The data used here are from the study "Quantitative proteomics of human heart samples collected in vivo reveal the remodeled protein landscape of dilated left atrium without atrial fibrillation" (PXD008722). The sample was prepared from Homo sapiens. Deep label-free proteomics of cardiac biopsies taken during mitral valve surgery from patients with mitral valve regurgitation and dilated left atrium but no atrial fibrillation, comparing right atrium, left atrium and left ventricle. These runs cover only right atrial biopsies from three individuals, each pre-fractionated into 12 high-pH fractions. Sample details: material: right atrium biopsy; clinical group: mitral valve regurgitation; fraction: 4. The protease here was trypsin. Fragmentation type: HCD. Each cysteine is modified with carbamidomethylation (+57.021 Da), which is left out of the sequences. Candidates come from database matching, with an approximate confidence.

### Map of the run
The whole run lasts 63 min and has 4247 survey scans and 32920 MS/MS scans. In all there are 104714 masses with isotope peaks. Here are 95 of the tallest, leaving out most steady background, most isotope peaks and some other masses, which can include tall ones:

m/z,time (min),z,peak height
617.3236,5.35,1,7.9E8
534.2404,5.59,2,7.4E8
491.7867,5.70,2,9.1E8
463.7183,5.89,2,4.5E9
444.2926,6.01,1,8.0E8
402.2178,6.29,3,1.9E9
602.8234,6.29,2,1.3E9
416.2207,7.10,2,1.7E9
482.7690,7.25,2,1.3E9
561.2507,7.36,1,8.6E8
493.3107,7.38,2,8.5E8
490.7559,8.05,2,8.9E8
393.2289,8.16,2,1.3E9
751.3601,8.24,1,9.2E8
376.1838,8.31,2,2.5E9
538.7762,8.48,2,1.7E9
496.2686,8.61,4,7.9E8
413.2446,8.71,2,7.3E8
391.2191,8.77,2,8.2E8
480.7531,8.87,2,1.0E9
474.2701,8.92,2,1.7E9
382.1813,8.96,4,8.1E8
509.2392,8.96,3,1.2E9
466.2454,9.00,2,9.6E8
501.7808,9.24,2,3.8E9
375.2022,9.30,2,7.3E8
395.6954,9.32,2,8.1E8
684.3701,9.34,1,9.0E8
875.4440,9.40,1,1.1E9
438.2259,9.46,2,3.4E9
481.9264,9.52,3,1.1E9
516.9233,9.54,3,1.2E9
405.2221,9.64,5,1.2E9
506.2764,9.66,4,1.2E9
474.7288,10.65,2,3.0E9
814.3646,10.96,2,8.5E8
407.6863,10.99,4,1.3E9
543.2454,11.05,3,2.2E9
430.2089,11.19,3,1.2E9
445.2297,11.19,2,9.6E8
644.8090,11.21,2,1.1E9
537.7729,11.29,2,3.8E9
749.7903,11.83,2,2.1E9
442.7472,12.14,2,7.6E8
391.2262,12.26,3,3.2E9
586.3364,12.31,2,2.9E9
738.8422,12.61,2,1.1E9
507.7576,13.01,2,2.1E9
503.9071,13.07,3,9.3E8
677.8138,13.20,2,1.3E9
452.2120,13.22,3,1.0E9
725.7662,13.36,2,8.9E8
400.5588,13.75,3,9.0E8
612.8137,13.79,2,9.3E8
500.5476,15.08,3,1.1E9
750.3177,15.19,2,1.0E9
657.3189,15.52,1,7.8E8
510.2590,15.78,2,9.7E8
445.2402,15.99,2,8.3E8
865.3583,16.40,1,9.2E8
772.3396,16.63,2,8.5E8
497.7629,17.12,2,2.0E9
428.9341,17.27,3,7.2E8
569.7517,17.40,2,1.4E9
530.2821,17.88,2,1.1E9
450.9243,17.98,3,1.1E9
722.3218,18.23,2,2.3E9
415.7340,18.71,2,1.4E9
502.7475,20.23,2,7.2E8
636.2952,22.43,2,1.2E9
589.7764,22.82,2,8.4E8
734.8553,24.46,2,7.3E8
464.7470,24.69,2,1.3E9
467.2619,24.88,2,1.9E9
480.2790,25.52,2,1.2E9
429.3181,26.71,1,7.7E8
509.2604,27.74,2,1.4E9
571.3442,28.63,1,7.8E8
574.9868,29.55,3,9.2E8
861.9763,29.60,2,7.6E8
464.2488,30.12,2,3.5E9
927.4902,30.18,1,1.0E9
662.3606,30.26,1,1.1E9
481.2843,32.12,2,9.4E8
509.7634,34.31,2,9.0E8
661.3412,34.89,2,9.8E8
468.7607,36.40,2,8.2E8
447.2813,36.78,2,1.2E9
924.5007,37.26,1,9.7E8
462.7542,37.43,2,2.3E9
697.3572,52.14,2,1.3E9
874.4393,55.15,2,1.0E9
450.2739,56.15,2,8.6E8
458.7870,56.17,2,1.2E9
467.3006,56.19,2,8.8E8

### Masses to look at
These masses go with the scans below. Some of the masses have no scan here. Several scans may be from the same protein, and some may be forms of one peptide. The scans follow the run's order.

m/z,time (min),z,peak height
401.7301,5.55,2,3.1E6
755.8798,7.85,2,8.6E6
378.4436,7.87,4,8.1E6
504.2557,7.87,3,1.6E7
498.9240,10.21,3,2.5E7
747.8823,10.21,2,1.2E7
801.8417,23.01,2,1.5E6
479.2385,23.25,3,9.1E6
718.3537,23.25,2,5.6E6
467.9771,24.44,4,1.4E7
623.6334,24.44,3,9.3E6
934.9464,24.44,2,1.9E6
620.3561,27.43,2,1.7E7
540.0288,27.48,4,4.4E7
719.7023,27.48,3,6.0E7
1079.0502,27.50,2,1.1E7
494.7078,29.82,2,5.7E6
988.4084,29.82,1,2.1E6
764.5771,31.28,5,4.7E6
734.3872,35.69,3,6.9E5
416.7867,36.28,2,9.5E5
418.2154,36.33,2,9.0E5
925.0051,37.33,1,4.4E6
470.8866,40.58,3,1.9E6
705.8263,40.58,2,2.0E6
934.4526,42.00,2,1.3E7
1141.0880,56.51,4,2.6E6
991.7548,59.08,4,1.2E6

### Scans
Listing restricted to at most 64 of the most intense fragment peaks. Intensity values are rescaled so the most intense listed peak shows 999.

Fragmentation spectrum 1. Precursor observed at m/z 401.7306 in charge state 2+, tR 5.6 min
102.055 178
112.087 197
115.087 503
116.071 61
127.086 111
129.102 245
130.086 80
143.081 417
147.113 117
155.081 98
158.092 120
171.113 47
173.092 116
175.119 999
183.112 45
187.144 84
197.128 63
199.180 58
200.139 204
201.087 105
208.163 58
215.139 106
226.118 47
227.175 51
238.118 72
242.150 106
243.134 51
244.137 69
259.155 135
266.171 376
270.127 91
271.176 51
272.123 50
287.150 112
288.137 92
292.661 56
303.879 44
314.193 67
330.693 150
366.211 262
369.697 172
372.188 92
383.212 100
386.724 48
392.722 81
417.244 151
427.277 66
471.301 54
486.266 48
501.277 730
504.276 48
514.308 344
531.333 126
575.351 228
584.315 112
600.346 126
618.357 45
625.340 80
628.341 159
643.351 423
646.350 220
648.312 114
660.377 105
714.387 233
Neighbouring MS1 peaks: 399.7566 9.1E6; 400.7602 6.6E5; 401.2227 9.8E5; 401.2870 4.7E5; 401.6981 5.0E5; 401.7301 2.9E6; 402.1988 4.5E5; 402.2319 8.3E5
Best match: AAESIRR (fairly confident)
Protein: UDP-glucose 6-dehydrogenase (UGDH, O60701) (or a close relative)
Annotation: Imm-E at 102.055; Imm-R-NH3 at 112.087; a(2) at 115.087; b(2) at 143.081; y(1)-NH3 at 158.092; int. AE-CO at 173.092; y(1) at 175.119; int. AE at 201.087; y(4)^2 at 266.171; b(3) at 272.123; y(2)-NH3 at 314.193; y(5)^2 at 330.693; y(6)^2 at 366.211; p-H2O^2 at 392.722; y(3)-NH3 at 427.277; int. ESIR at 486.266; y(4)-NH3 at 514.308; y(4) at 531.333; a(6) at 600.346; b(6) at 628.341; y(5)-NH3 at 643.351; y(5) at 660.377; y(6)-NH3 at 714.387

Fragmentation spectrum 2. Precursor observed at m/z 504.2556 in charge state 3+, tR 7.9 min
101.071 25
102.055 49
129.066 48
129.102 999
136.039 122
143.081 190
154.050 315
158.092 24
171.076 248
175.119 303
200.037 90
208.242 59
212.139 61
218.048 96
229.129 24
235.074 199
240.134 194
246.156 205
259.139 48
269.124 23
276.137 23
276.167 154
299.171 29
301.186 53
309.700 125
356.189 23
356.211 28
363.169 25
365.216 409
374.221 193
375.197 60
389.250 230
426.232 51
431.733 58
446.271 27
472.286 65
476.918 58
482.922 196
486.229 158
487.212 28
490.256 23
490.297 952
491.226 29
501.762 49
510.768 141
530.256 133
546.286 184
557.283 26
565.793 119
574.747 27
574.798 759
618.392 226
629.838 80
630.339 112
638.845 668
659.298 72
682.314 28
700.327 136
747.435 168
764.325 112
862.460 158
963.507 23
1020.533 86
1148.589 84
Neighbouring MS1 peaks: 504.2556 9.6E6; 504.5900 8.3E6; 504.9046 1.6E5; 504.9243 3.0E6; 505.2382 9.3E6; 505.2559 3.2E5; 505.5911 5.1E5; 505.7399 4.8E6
Best match: SM(+15.99)KGAGTDEKTLTR (confident)
Protein: Annexin A6 (ANXA6, P08133)
Annotation: int. GA-CO at 101.071; Imm-E at 102.055; int. GA at 129.066; y(1)-NH3 at 158.092; b(2)-CH4SO at 171.076; y(1) at 175.119; b(2) at 235.074; y(2)-NH3 at 259.139; int. M(+15.99)K at 276.137; y(2) at 276.167; b(3)-CH4SO at 299.171; y(5)-NH3^2 at 301.186; y(5)^2 at 309.700; b(4)-CH4SO at 356.189; b(3) at 363.169; y(6)-H2O^2 at 365.216; y(6)^2 at 374.221; y(3) at 389.250; y(12)^3 at 426.232; y(7)^2 at 431.733; y(4)-H2O at 472.286; p-CH4SO^3 at 482.922; y(4) at 490.297; b(5) at 491.226; y(9)-H2O^2 at 501.762; y(9)^2 at 510.768; y(10)^2 at 546.286; y(11)-H2O^2 at 565.793; y(11)^2 at 574.798; y(5) at 618.392; y(12)-H2O^2 at 629.838; y(12)-H2O^2 iso1 at 630.339; y(12)^2 at 638.845; b(8)-CH4SO at 700.327; y(6) at 747.435; b(8) at 764.325; y(7) at 862.460; y(8) at 963.507; y(9) at 1020.533; y(11) at 1148.589

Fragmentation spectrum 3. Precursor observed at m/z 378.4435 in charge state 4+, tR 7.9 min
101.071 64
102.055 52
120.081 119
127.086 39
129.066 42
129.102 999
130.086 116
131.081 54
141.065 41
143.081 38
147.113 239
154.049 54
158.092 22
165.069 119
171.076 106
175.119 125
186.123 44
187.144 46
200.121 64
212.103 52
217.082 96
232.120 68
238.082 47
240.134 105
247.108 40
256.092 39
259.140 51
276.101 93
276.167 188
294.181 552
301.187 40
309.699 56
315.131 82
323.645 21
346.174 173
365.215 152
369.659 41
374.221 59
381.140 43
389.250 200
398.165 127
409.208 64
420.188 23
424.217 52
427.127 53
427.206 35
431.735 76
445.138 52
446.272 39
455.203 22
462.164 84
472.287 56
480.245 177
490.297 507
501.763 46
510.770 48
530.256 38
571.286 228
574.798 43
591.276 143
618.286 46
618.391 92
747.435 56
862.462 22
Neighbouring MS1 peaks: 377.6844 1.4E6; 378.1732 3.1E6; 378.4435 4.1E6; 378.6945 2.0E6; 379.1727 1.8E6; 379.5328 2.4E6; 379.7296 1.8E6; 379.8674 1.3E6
The same neutral mass as scan 2, at another charge and at about the same time. Shared peaks include scan 2's y(5), y(5)^2, y(6), y(6)^2, y(7), y(7)^2, y(9)^2 and y(11)^2.
Best match: SM(+15.99)KGAGTDEKTLTR (confident)
Protein: Annexin A6 (ANXA6, P08133)
Annotation: Imm-E at 102.055; y(1)-NH3 at 158.092; b(2)-CH4SO at 171.076; y(1) at 175.119; y(3)-H2O^2 at 186.123; y(2)-NH3 at 259.140; y(2) at 276.167; y(5)-NH3^2 at 301.187; y(5)^2 at 309.699; y(6)-H2O^2 at 365.215; y(6)^2 at 374.221; y(3) at 389.250; b(4) at 420.188; y(7)^2 at 431.735; y(4)-H2O at 472.287; y(4) at 490.297; y(9)-H2O^2 at 501.763; y(9)^2 at 510.770; y(11)^2 at 574.798; y(5) at 618.391; y(6) at 747.435; y(7) at 862.462

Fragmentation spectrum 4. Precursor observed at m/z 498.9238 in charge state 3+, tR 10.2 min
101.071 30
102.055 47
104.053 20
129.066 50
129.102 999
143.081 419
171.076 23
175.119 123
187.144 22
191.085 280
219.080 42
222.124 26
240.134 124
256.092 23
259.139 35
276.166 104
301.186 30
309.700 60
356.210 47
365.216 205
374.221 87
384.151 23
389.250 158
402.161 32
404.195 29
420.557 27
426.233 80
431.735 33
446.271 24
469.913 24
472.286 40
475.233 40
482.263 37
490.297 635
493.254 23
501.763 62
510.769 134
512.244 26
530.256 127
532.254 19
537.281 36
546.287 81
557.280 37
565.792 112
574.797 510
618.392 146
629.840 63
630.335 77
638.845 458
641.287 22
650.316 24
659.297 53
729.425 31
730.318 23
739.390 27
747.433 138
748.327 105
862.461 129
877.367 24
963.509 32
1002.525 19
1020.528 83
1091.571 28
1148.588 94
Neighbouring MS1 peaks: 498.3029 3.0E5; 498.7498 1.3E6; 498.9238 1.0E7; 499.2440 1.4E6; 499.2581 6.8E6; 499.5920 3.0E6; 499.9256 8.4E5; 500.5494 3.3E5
Against scan 3, the neutral mass is about 16.00 Da lighter. Recurring here: scan 3's y(5), y(5)^2, y(6), y(6)^2, y(7), y(7)^2, y(9)^2 and y(11)^2. Shifted by that mass: that scan's b(4) to 404.195.
Best match: SMKGAGTDEKTLTR (confident)
Protein: Annexin A6 (ANXA6, P08133)
Annotation: int. GA-CO at 101.071; Imm-E at 102.055; Imm-M at 104.053; int. GA at 129.066; y(1) at 175.119; a(2) at 191.085; b(2) at 219.080; y(2)-NH3 at 259.139; y(2) at 276.166; y(5)-NH3^2 at 301.186; y(5)^2 at 309.700; y(6)-H2O^2 at 365.216; y(6)^2 at 374.221; y(3) at 389.250; b(4) at 404.195; y(12)^3 at 426.233; y(7)^2 at 431.735; y(13)^3 at 469.913; y(4)-H2O at 472.286; b(5) at 475.233; y(8)^2 at 482.263; y(4) at 490.297; y(9)-H2O^2 at 501.763; y(9)^2 at 510.769; b(6) at 532.254; y(10)-H2O^2 at 537.281; y(10)^2 at 546.287; y(11)-H2O^2 at 565.792; y(11)^2 at 574.797; y(5) at 618.392; y(12)-H2O^2 at 629.840; y(12)-NH3^2 at 630.335; y(12)^2 at 638.845; y(6)-H2O at 729.425; b(8)-H2O at 730.318; y(6) at 747.433; b(8) at 748.327; y(7) at 862.461; b(9) at 877.367; y(8) at 963.509; y(9)-H2O at 1002.525; y(9) at 1020.528; y(10) at 1091.571; y(11) at 1148.588

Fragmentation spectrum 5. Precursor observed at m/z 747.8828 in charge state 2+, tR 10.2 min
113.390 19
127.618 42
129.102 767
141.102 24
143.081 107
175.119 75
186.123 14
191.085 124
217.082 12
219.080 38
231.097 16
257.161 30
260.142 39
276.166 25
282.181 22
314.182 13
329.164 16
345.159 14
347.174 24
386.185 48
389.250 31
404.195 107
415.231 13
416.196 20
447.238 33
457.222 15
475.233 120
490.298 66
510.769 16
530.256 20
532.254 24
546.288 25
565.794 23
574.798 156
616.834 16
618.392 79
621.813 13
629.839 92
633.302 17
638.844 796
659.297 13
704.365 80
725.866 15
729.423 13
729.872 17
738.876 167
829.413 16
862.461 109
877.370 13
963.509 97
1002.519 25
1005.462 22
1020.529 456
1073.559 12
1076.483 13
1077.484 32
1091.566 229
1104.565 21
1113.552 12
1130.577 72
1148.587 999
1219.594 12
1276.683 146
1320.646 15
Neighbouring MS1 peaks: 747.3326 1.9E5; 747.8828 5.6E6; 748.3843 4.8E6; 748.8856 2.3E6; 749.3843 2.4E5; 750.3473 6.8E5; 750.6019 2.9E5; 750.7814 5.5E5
Same neutral mass as scan 4, at another charge and at about the same time. Recurring here: that scan's y(8), y(9), y(9)^2, y(10), y(10)^2, y(11), y(11)^2 and y(12)^2.
Best match: SMKGAGTDEKTLTR (confident)
Protein: Annexin A6 (ANXA6, P08133)
Annotation: y(1) at 175.119; int. KG at 186.123; a(2) at 191.085; int. TD at 217.082; b(2) at 219.080; int. KGA at 257.161; int. MK at 260.142; y(2) at 276.166; int. KGAG at 314.182; b(3)-H2O at 329.164; b(3) at 347.174; b(4)-H2O at 386.185; y(3) at 389.250; b(4) at 404.195; a(5) at 447.238; b(5)-H2O at 457.222; b(5) at 475.233; y(4) at 490.298; y(9)^2 at 510.769; b(6) at 532.254; y(10)^2 at 546.288; y(11)-H2O^2 at 565.794; y(11)^2 at 574.798; y(5) at 618.392; y(12)-H2O^2 at 629.839; b(7) at 633.302; y(12)^2 at 638.844; y(13)^2 at 704.365; y(6)-H2O at 729.423; p-H2O^2 at 738.876; y(7) at 862.461; b(9) at 877.370; y(8) at 963.509; y(9)-H2O at 1002.519; b(10) at 1005.462; y(9) at 1020.529; y(10)-H2O at 1073.559; y(10) at 1091.566; y(11)-H2O at 1130.577; y(11) at 1148.587; b(12) at 1219.594; y(12) at 1276.683; b(13) at 1320.646

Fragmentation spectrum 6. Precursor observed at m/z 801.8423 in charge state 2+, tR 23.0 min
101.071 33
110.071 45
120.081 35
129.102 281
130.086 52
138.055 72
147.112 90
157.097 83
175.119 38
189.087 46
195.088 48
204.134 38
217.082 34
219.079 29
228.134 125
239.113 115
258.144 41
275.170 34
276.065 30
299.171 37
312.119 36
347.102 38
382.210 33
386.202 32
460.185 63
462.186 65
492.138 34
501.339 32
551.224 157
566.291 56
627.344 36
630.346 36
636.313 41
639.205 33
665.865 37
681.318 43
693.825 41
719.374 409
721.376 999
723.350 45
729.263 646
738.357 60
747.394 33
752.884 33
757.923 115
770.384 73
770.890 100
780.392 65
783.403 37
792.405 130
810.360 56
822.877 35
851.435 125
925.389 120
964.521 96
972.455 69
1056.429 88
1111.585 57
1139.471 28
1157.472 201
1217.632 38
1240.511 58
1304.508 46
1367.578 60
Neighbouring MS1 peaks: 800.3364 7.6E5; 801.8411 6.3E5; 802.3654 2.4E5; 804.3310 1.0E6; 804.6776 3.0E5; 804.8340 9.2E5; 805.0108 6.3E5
Best match: GVAAM(+15.99)TMDEDYQQK (confident)
Protein: Intermembrane lipid transfer protein VPS13A (VPS13A, Q96RL7)
Annotation: Imm-Q at 101.071; a(2) at 129.102; y(1)-NH3 at 130.086; y(1) at 147.112; b(2) at 157.097; b(3) at 228.134; y(2)-NH3 at 258.144; y(2) at 275.170; b(4) at 299.171; b(5)-CH4SO at 382.210; y(3)-NH3 at 386.202; y(4) at 566.291; y(5) at 681.318; y(6) at 810.360; y(7) at 925.389; y(8) at 1056.429; y(9)-H2O at 1139.471; y(9) at 1157.472; y(10)-CH4SO at 1240.511; y(10) at 1304.508

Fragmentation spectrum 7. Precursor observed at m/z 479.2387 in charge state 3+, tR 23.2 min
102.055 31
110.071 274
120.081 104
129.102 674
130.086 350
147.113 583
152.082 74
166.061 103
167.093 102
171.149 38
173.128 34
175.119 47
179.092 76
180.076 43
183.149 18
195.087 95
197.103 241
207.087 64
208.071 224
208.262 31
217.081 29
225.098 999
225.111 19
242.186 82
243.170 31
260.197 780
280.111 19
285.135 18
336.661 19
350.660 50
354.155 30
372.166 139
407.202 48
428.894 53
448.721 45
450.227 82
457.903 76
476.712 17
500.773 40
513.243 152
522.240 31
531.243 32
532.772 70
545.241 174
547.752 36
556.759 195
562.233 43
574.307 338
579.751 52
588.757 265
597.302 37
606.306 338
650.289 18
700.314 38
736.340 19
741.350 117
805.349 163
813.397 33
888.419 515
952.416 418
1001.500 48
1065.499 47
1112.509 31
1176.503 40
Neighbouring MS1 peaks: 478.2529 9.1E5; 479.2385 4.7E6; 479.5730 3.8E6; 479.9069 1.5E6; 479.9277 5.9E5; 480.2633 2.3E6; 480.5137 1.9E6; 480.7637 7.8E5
Best match: SHFGRDLM(+15.99)TDLK (confident)
Protein: Annexin A6 (ANXA6, P08133)
Annotation: Imm-H at 110.071; Imm-F at 120.081; y(1)-H2O at 129.102; y(1)-NH3 at 130.086; y(1) at 147.113; a(2) at 197.103; b(2)-H2O at 207.087; int. TD at 217.081; b(2) at 225.098; y(2)-H2O at 242.186; y(2)-NH3 at 243.170; y(2) at 260.197; int. HF at 285.135; b(6)^2 at 350.660; b(3)-H2O at 354.155; b(3) at 372.166; b(7)^2 at 407.202; y(11)^3 at 450.227; p-CH4SO^3 at 457.903; y(9)-CH4SO^2 at 500.773; b(9)-H2O^2 at 522.240; b(9)^2 at 531.243; y(9)^2 at 532.772; y(10)-CH4SO^2 at 574.307; b(10)-H2O^2 at 579.751; b(10)^2 at 588.757; y(10)-H2O^2 at 597.302; y(10)^2 at 606.306; b(6) at 700.314; b(7) at 813.397; b(10)-CH4SO at 1112.509; b(10) at 1176.503

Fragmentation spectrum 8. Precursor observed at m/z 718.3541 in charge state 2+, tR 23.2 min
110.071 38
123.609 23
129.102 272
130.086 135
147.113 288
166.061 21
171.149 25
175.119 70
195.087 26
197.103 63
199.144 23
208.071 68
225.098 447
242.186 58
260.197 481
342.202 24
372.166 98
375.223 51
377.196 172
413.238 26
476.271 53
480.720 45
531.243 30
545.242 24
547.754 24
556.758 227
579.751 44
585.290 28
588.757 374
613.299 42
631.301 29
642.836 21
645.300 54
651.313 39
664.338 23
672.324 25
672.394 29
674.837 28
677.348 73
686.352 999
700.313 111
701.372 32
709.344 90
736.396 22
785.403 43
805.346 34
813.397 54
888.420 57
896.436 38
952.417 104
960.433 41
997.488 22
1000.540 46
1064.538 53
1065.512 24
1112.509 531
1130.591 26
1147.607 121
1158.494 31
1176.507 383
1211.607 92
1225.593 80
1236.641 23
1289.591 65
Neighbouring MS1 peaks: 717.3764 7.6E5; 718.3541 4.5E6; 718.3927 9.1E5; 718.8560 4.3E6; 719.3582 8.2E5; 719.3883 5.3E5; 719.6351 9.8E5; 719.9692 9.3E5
Same neutral mass as scan 7, in a different charge state and at about the same time. The peaks in common include scan 7's b(3), b(6), b(7), b(9)^2, b(10), b(10)^2, y(1) and y(2).
Best match: SHFGRDLM(+15.99)TDLK (confident)
Protein: Annexin A6 (ANXA6, P08133)
Annotation: Imm-H at 110.071; y(1)-H2O at 129.102; y(1)-NH3 at 130.086; y(1) at 147.113; a(2) at 197.103; b(2) at 225.098; y(2)-H2O at 242.186; y(2) at 260.197; b(3) at 372.166; y(3) at 375.223; y(4) at 476.271; b(8)^2 at 480.720; b(9)^2 at 531.243; b(10)-H2O^2 at 579.751; b(5) at 585.290; b(10)^2 at 588.757; y(11)-CH4SO^2 at 642.836; b(11)^2 at 645.300; a(6) at 672.324; y(6)-CH4SO at 672.394; y(11)^2 at 674.837; p-CH4SO^2 at 686.352; b(6) at 700.313; p-H2O^2 at 709.344; y(6) at 736.396; a(7) at 785.403; b(7) at 813.397; b(8)-CH4SO at 896.436; b(8) at 960.433; b(9)-CH4SO at 997.488; y(9)-CH4SO at 1000.540; y(9) at 1064.538; b(10)-CH4SO at 1112.509; y(10)-CH4SO at 1147.607; b(10)-H2O at 1158.494; b(10) at 1176.507; y(10) at 1211.607; b(11)-CH4SO at 1225.593; b(11) at 1289.591

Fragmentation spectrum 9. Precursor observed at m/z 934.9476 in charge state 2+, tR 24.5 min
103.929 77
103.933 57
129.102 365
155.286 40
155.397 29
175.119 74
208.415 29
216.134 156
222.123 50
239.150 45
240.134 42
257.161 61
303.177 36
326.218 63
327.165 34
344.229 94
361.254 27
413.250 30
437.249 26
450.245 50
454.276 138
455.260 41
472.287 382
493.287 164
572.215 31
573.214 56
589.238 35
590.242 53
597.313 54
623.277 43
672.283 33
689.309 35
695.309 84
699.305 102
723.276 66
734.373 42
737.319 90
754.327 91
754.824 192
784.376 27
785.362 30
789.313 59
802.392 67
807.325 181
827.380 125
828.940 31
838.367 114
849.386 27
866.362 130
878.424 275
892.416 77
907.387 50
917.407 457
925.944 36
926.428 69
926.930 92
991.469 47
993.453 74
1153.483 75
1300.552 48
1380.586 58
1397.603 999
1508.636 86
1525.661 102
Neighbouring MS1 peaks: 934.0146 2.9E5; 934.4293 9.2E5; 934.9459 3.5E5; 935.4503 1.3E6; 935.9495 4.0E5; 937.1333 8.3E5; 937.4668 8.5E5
Best match: SKKQPFCDGSHFFQR (confident)
Protein: CDGSH iron-sulfur domain-containing protein 3, mitochondrial (CISD3, P0C7P0)
Annotation: y(1) at 175.119; b(2) at 216.134; int. KQ at 257.161; y(2) at 303.177; b(3)-H2O at 326.218; b(3) at 344.229; y(3) at 450.245; b(4)-H2O at 454.276; b(4)-NH3 at 455.260; b(4) at 472.287; y(4) at 597.313; y(11)^2 at 699.305; y(5) at 734.373; y(12)-H2O^2 at 754.327; y(12)-NH3^2 at 754.824; y(13)^2 at 827.380; y(7) at 878.424; p-H2O^2 at 925.944; p-NH3^2 at 926.428; p-NH3^2 iso1 at 926.930; b(8) at 991.469; y(8) at 993.453; y(9) at 1153.483; y(10) at 1300.552; y(11)-NH3 at 1380.586; y(11) at 1397.603; y(12)-NH3 at 1508.636; y(12) at 1525.661

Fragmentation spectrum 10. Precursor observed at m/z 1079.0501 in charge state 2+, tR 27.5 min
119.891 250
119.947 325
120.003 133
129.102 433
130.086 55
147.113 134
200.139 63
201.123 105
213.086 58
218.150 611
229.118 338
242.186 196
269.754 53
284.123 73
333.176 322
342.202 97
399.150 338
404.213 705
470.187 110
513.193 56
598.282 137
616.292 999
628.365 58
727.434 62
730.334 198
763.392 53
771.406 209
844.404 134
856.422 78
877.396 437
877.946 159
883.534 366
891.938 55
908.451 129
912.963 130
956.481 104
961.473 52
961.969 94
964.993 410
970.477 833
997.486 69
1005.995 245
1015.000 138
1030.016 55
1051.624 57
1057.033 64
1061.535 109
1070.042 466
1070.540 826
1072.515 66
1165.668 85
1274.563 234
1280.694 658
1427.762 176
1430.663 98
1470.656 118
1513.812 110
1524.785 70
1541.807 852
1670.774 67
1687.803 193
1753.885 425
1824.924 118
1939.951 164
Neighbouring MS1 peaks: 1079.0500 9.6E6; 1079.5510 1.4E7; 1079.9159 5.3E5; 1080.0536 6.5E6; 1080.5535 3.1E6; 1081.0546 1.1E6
Best match: VELKGTVRPANDFNPDADAK (confident)
Protein: Annexin A6 (ANXA6, P08133)
Annotation: y(1)-H2O at 129.102; y(1)-NH3 at 130.086; y(1) at 147.113; y(2)-H2O at 200.139; a(2) at 201.123; int. PD at 213.086; y(2) at 218.150; b(2) at 229.118; int. LK at 242.186; int. PDA at 284.123; y(3) at 333.176; b(3) at 342.202; int. PDAD at 399.150; y(4) at 404.213; int. PDADA at 470.187; y(6)-H2O at 598.282; y(6) at 616.292; b(6) at 628.365; b(7) at 727.434; y(7) at 730.334; b(14)^2 at 771.406; y(16)^2 at 844.404; y(8) at 877.396; b(8) at 883.534; y(17)^2 at 908.451; b(17)^2 at 912.963; y(18)-NH3^2 at 956.481; b(18)-H2O^2 at 961.473; b(18)-NH3^2 at 961.969; y(18)^2 at 964.993; b(18)^2 at 970.477; b(19)-NH3^2 at 997.486; b(19)^2 at 1005.995; b(10) at 1051.624; p-H2O^2 at 1070.042; p-NH3^2 at 1070.540; b(11) at 1165.668; y(12) at 1274.563; b(12) at 1280.694; b(13) at 1427.762; y(13) at 1430.663; a(14) at 1513.812; b(14)-NH3 at 1524.785; b(14) at 1541.807; y(16)-NH3 at 1670.774; y(16) at 1687.803; b(16) at 1753.885; b(17) at 1824.924; b(18) at 1939.951

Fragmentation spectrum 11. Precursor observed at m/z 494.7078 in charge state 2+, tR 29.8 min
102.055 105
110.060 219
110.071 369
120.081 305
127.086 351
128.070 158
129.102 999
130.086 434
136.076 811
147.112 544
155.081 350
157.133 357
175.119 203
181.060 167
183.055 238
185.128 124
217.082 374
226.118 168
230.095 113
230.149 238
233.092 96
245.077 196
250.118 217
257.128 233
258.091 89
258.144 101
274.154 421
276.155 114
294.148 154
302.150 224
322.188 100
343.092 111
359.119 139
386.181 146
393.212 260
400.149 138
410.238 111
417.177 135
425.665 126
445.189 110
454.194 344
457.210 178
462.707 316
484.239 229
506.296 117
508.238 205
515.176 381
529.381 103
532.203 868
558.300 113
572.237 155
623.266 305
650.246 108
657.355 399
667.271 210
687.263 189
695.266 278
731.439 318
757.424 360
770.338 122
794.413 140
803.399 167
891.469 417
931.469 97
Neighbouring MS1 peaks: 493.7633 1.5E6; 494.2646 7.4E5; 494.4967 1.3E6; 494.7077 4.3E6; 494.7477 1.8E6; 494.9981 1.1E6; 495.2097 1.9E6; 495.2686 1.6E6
Best match: GPFDFDM(+31.99)K (fairly confident)
Protein: Uncharacterized protein C7orf57 (C7orf57, Q8NEG2)
Annotation: Imm-F at 120.081; a(2) at 127.086; y(1)-H2O at 129.102; y(1)-NH3 at 130.086; y(1) at 147.112; b(2) at 155.081; a(3) at 274.154; b(3) at 302.150; b(4) at 417.177; y(4) at 572.237; y(5) at 687.263

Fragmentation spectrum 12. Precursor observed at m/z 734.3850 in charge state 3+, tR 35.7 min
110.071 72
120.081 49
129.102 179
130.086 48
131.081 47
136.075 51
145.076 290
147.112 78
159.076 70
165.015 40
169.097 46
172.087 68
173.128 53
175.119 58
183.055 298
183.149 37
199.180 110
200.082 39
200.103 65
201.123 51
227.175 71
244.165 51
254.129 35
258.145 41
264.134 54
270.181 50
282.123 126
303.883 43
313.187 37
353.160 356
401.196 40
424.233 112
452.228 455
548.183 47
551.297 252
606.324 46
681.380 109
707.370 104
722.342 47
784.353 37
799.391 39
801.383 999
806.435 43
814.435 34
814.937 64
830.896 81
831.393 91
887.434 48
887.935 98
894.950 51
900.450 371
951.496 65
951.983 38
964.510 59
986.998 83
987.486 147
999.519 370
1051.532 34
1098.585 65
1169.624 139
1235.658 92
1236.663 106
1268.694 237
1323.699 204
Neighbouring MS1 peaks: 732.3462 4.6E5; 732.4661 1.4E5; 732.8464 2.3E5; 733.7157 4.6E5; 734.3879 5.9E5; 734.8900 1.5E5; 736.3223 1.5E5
Best match: none found

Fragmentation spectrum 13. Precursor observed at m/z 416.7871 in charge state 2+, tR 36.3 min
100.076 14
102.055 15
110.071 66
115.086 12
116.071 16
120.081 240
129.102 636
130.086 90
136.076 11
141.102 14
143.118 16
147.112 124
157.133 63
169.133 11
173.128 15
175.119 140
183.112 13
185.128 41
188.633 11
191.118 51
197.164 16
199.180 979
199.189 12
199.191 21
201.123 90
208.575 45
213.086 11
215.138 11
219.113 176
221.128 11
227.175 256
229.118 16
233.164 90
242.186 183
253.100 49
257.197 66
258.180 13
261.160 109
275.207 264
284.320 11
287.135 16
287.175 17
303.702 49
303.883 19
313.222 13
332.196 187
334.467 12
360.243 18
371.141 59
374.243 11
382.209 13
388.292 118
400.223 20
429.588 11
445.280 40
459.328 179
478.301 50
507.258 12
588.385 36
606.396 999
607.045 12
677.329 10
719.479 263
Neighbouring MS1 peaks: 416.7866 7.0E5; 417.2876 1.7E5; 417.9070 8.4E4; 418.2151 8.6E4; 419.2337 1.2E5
Best match: IIFAIKK (confident)
Protein: Pyruvate dehydrogenase E1 component subunit beta, mitochondrial (PDHB, P11177)
Annotation: Imm-F at 120.081; y(1)-H2O at 129.102; y(1)-NH3 at 130.086; y(1) at 147.112; int. AI-CO at 157.133; int. AI at 185.128; int. FA-CO at 191.118; a(2) at 199.180; int. FA at 219.113; b(2) at 227.175; int. IF-CO at 233.164; int. IK at 242.186; y(2)-H2O at 257.197; y(2)-NH3 at 258.180; int. IF at 261.160; y(2) at 275.207; y(5)^2 at 303.702; int. AIK at 313.222; int. IFA at 332.196; y(6)^2 at 360.243; b(3) at 374.243; y(3) at 388.292; b(4) at 445.280; y(4) at 459.328; y(5) at 606.396; y(6) at 719.479

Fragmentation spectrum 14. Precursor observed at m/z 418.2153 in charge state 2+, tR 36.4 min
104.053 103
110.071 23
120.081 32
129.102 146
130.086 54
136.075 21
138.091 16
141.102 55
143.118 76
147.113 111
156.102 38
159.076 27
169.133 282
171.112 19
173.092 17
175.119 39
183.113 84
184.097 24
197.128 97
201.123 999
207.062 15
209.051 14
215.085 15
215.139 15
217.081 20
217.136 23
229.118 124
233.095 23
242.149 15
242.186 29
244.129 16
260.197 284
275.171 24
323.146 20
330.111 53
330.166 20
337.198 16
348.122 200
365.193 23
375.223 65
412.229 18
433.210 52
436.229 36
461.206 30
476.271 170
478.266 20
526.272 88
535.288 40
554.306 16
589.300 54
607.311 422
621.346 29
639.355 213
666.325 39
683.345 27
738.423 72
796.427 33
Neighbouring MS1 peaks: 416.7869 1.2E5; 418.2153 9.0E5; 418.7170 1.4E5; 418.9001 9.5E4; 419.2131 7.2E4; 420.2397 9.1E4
Compared with scan 8, the neutral mass is about 600.28 Da lighter. The peaks in common include scan 8's y(1), y(2), y(3) and y(4).
Best match: DLMTDLK (confident)
Protein: Annexin A6 (ANXA6, P08133)
Annotation: Imm-M at 104.053; y(1)-H2O at 129.102; y(1)-NH3 at 130.086; y(1) at 147.113; a(2) at 201.123; int. MT-H2O at 215.085; int. TD at 217.081; b(2) at 229.118; int. MT at 233.095; y(2)-H2O at 242.186; y(2) at 260.197; int. MTD-H2O at 330.111; int. TDL at 330.166; int. MTD at 348.122; y(3) at 375.223; a(4) at 433.210; b(4) at 461.206; y(4) at 476.271; y(5)-H2O at 589.300; y(5) at 607.311

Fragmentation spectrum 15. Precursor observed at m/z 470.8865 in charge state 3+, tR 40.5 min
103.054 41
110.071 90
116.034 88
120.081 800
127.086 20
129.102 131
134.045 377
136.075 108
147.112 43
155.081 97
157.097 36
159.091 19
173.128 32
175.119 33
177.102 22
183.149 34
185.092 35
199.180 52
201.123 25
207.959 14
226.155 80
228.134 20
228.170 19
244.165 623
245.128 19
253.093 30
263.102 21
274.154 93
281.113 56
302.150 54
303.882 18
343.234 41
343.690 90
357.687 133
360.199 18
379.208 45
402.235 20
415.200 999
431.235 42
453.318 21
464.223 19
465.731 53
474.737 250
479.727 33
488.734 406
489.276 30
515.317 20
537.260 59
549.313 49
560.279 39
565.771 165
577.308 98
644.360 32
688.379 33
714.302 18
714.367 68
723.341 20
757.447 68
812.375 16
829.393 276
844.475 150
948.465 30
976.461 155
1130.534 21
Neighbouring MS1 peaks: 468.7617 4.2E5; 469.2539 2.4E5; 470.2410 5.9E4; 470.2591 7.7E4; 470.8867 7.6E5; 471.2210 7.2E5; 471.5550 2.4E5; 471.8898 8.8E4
Best match: YRGSIHDFPGFD (confident)
Protein: Annexin A6 (ANXA6, P08133)
Annotation: Imm-H at 110.071; y(1)-H2O at 116.034; Imm-F at 120.081; int. PG-CO at 127.086; y(1) at 134.045; Imm-Y at 136.075; int. PG at 155.081; int. SI-CO at 173.128; int. SI at 201.123; int. FP at 245.128; int. HD at 253.093; y(2)-H2O at 263.102; y(2) at 281.113; int. FPG at 302.150; b(6)^2 at 357.687; b(7)^2 at 415.200; b(4) at 464.223; b(8)-H2O^2 at 479.727; b(8)^2 at 488.734; b(9)^2 at 537.260; a(5) at 549.313; b(5)-NH3 at 560.279; b(10)^2 at 565.771; b(5) at 577.308; b(6) at 714.367; b(7) at 829.393; a(8) at 948.465; b(8) at 976.461; b(10) at 1130.534

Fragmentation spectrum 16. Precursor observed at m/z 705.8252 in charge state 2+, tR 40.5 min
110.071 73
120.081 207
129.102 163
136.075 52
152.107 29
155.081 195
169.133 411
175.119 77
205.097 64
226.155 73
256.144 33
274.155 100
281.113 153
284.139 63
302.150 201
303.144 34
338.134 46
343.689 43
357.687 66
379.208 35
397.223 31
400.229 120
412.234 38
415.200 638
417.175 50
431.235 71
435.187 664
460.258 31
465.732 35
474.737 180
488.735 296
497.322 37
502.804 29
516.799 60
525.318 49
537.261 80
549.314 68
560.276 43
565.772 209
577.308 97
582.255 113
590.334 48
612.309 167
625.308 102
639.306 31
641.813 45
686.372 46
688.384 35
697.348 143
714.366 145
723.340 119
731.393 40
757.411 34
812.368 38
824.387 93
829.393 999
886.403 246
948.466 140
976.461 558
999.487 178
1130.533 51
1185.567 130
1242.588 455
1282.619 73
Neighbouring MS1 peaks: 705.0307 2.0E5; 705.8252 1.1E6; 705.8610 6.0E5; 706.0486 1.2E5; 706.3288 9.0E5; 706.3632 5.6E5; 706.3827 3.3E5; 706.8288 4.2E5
Same neutral mass as scan 15, in a different charge state and at about the same time. Shared peaks include scan 15's b(7), b(7)^2, b(8), b(8)^2, b(9)^2, b(10), b(10)^2 and y(2).
Best match: YRGSIHDFPGFD (confident)
Protein: Annexin A6 (ANXA6, P08133)
Annotation: Imm-H at 110.071; Imm-F at 120.081; Imm-Y at 136.075; int. PG at 155.081; int. GF at 205.097; y(2) at 281.113; int. FPG at 302.150; b(2)-NH3 at 303.144; y(3) at 338.134; b(6)^2 at 357.687; b(7)^2 at 415.200; y(4)-H2O at 417.175; y(4) at 435.187; b(8)^2 at 488.735; b(9)^2 at 537.261; a(5) at 549.314; b(5)-NH3 at 560.276; b(10)^2 at 565.772; b(5) at 577.308; y(5) at 582.255; b(11)^2 at 639.306; a(6) at 686.372; b(6) at 714.366; b(7)-NH3 at 812.368; b(7) at 829.393; a(8) at 948.466; b(8) at 976.461; b(10) at 1130.533

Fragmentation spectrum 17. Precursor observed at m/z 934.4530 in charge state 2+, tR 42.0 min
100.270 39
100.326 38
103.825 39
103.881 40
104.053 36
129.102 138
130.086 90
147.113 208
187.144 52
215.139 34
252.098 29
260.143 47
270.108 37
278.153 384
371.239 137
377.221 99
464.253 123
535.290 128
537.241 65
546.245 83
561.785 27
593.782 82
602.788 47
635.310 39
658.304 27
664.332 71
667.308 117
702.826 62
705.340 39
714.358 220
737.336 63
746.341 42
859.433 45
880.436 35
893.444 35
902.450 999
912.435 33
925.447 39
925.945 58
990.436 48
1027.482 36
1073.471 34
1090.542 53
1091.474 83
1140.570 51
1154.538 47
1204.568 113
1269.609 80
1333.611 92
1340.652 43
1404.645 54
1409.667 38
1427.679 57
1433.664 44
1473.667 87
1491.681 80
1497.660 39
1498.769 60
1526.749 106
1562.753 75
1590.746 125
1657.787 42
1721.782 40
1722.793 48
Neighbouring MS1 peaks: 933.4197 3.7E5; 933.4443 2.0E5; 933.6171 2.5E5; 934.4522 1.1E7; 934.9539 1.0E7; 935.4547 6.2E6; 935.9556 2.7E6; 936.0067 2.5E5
Best match: TIRPMDM(+15.99)ETIEASVMK (confident)
Protein: Pyruvate dehydrogenase E1 component subunit beta, mitochondrial (PDHB, P11177)
Annotation: Imm-M at 104.053; y(1)-H2O at 129.102; y(1)-NH3 at 130.086; y(1) at 147.113; a(2) at 187.144; b(2) at 215.139; y(2)-H2O at 260.143; y(2) at 278.153; b(3) at 371.239; y(3) at 377.221; y(4) at 464.253; y(5) at 535.290; b(9)-H2O^2 at 537.241; b(9)^2 at 546.245; b(10)-H2O^2 at 593.782; b(10)^2 at 602.788; b(11)-H2O^2 at 658.304; y(6) at 664.332; b(11)^2 at 667.308; b(12)^2 at 702.826; b(6) at 714.358; b(13)-H2O^2 at 737.336; b(13)^2 at 746.341; p-CH4SO^2 at 902.450; p-H2O^2 at 925.447; p-NH3^2 at 925.945; b(8) at 990.436; b(9)-CH4SO at 1027.482; b(9)-H2O at 1073.471; y(10)-CH4SO at 1090.542; b(9) at 1091.474; b(10)-CH4SO at 1140.570; y(10) at 1154.538; b(10) at 1204.568; b(11)-CH4SO at 1269.609; b(11) at 1333.611; b(12)-CH4SO at 1340.652; b(12) at 1404.645; b(13)-CH4SO at 1427.679; y(13)-CH4SO at 1433.664; b(13)-H2O at 1473.667; b(13) at 1491.681; y(13) at 1497.660; b(14)-CH4SO at 1526.749; a(14) at 1562.753; b(14) at 1590.746; b(15)-CH4SO at 1657.787; b(15) at 1721.782; b(15) iso1 at 1722.793

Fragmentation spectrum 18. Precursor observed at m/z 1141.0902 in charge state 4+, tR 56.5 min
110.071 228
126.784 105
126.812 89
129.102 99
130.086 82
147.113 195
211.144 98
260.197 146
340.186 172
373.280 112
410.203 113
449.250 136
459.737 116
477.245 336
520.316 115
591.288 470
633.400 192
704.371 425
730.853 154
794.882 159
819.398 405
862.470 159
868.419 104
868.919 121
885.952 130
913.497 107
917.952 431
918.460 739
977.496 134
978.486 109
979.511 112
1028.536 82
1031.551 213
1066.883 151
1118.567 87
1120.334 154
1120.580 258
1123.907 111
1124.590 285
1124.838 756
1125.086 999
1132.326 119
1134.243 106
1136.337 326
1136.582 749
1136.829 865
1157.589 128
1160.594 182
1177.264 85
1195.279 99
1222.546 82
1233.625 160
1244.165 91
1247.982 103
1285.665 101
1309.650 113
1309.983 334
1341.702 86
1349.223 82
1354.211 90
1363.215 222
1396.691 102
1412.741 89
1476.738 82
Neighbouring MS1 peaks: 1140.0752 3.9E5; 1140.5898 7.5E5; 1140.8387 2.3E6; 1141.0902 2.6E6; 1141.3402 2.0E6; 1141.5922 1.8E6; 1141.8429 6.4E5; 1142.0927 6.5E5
Best match: no reliable match

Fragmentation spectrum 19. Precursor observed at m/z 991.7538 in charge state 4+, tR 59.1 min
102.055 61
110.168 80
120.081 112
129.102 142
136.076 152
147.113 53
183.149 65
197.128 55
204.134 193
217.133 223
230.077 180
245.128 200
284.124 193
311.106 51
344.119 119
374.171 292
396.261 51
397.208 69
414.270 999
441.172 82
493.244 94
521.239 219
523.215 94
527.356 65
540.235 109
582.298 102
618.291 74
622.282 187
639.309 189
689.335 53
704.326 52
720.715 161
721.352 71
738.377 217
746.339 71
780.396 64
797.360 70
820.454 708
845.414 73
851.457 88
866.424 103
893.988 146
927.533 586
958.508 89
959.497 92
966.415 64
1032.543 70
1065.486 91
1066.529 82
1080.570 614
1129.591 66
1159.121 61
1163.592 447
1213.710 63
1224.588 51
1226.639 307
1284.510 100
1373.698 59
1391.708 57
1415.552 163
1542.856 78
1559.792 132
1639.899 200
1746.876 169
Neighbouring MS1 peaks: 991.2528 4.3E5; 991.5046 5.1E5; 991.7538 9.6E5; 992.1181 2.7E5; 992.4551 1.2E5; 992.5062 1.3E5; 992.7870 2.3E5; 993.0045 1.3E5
Best match: DNNPVVVLENELM(+15.99)YGVPFEFPPEAQSKDFLIPIGK as its M+2 isotope (leaning); alternatively DNNPVVVLEN(+0.98)ELM(+15.99)YGVPFEFPPEAQSKDFLIPIGK as its M+1 isotope (doubtful)
Protein: Pyruvate dehydrogenase E1 component subunit beta, mitochondrial (PDHB, P11177)
Annotation (top candidate): Imm-E at 102.055; Imm-F at 120.081; y(1)-H2O at 129.102; Imm-Y at 136.076; y(1) at 147.113; int. PV at 197.128; y(2) at 204.134; int. PF-CO at 217.133; b(2) at 230.077; int. PF at 245.128; int. M(+15.99)Y at 311.106; b(3) at 344.119; int. PFE at 374.171; y(4)-H2O at 396.261; y(4) at 414.270; b(4) at 441.172; int. PFEF at 521.239; b(5)-NH3 at 523.215; y(5) at 527.356; b(5) at 540.235; int. PFEFP at 618.291; b(6)-NH3 at 622.282; b(6) at 639.309; y(19)^3 at 720.715; b(7)-NH3 at 721.352; b(7) at 738.377; y(15)^2 at 820.454; b(8) at 851.457; y(16)^2 at 893.988; y(17)^2 at 958.508; y(19)^2 at 1080.570; y(14) at 1542.856; y(15) at 1639.899

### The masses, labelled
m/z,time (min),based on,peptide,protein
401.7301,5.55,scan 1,AAESIRR,UGDH (or a close relative)
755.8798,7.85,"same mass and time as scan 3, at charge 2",SM(+15.99)KGAGTDEKTLTR,ANXA6
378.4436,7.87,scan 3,SM(+15.99)KGAGTDEKTLTR,ANXA6
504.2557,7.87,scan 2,SM(+15.99)KGAGTDEKTLTR,ANXA6
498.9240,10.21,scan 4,SMKGAGTDEKTLTR,ANXA6
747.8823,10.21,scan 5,SMKGAGTDEKTLTR,ANXA6
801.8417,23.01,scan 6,GVAAM(+15.99)TMDEDYQQK,VPS13A
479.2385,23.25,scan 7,SHFGRDLM(+15.99)TDLK,ANXA6
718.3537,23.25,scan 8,SHFGRDLM(+15.99)TDLK,ANXA6
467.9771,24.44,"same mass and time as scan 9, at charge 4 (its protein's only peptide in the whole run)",SKKQPFCDGSHFFQR,CISD3 (rests on one peptide)
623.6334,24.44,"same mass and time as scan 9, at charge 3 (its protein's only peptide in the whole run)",SKKQPFCDGSHFFQR,CISD3 (rests on one peptide)
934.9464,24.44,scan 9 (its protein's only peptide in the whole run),SKKQPFCDGSHFFQR,CISD3 (rests on one peptide)
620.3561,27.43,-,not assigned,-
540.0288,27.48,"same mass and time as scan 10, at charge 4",VELKGTVRPANDFNPDADAK,ANXA6
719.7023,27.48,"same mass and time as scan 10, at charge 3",VELKGTVRPANDFNPDADAK,ANXA6
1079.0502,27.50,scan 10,VELKGTVRPANDFNPDADAK,ANXA6
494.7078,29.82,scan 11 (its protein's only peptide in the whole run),GPFDFDM(+31.99)K,C7orf57 (rests on one peptide)
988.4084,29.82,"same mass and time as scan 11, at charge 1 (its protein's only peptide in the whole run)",GPFDFDM(+31.99)K,C7orf57 (rests on one peptide)
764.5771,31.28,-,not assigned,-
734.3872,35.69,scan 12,not assigned,-
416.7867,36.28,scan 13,IIFAIKK,PDHB
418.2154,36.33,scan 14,DLMTDLK,ANXA6
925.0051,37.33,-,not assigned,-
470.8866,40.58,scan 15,YRGSIHDFPGFD,ANXA6
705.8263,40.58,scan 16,YRGSIHDFPGFD,ANXA6
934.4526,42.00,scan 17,TIRPMDM(+15.99)ETIEASVMK,PDHB
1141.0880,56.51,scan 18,not assigned,-
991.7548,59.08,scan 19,DNNPVVVLENELM(+15.99)YGVPFEFPPEAQSKDFLIPIGK as its M+2 isotope (uncertain),PDHB

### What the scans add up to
- Scans 2, 3, 4, 5, 7, 8, 10, 14, 15 and 16: 5 peptides of Annexin A6 (ANXA6, P08133). These scans cover residues 10-21, 351-370, 407-418 and 611-624 of its 673 residues.
- Scans 13, 17 and 19: 3 peptides of Pyruvate dehydrogenase E1 component subunit beta, mitochondrial (PDHB, P11177). These scans cover residues 193-227, 270-285 and 349-355 of its 359 residues.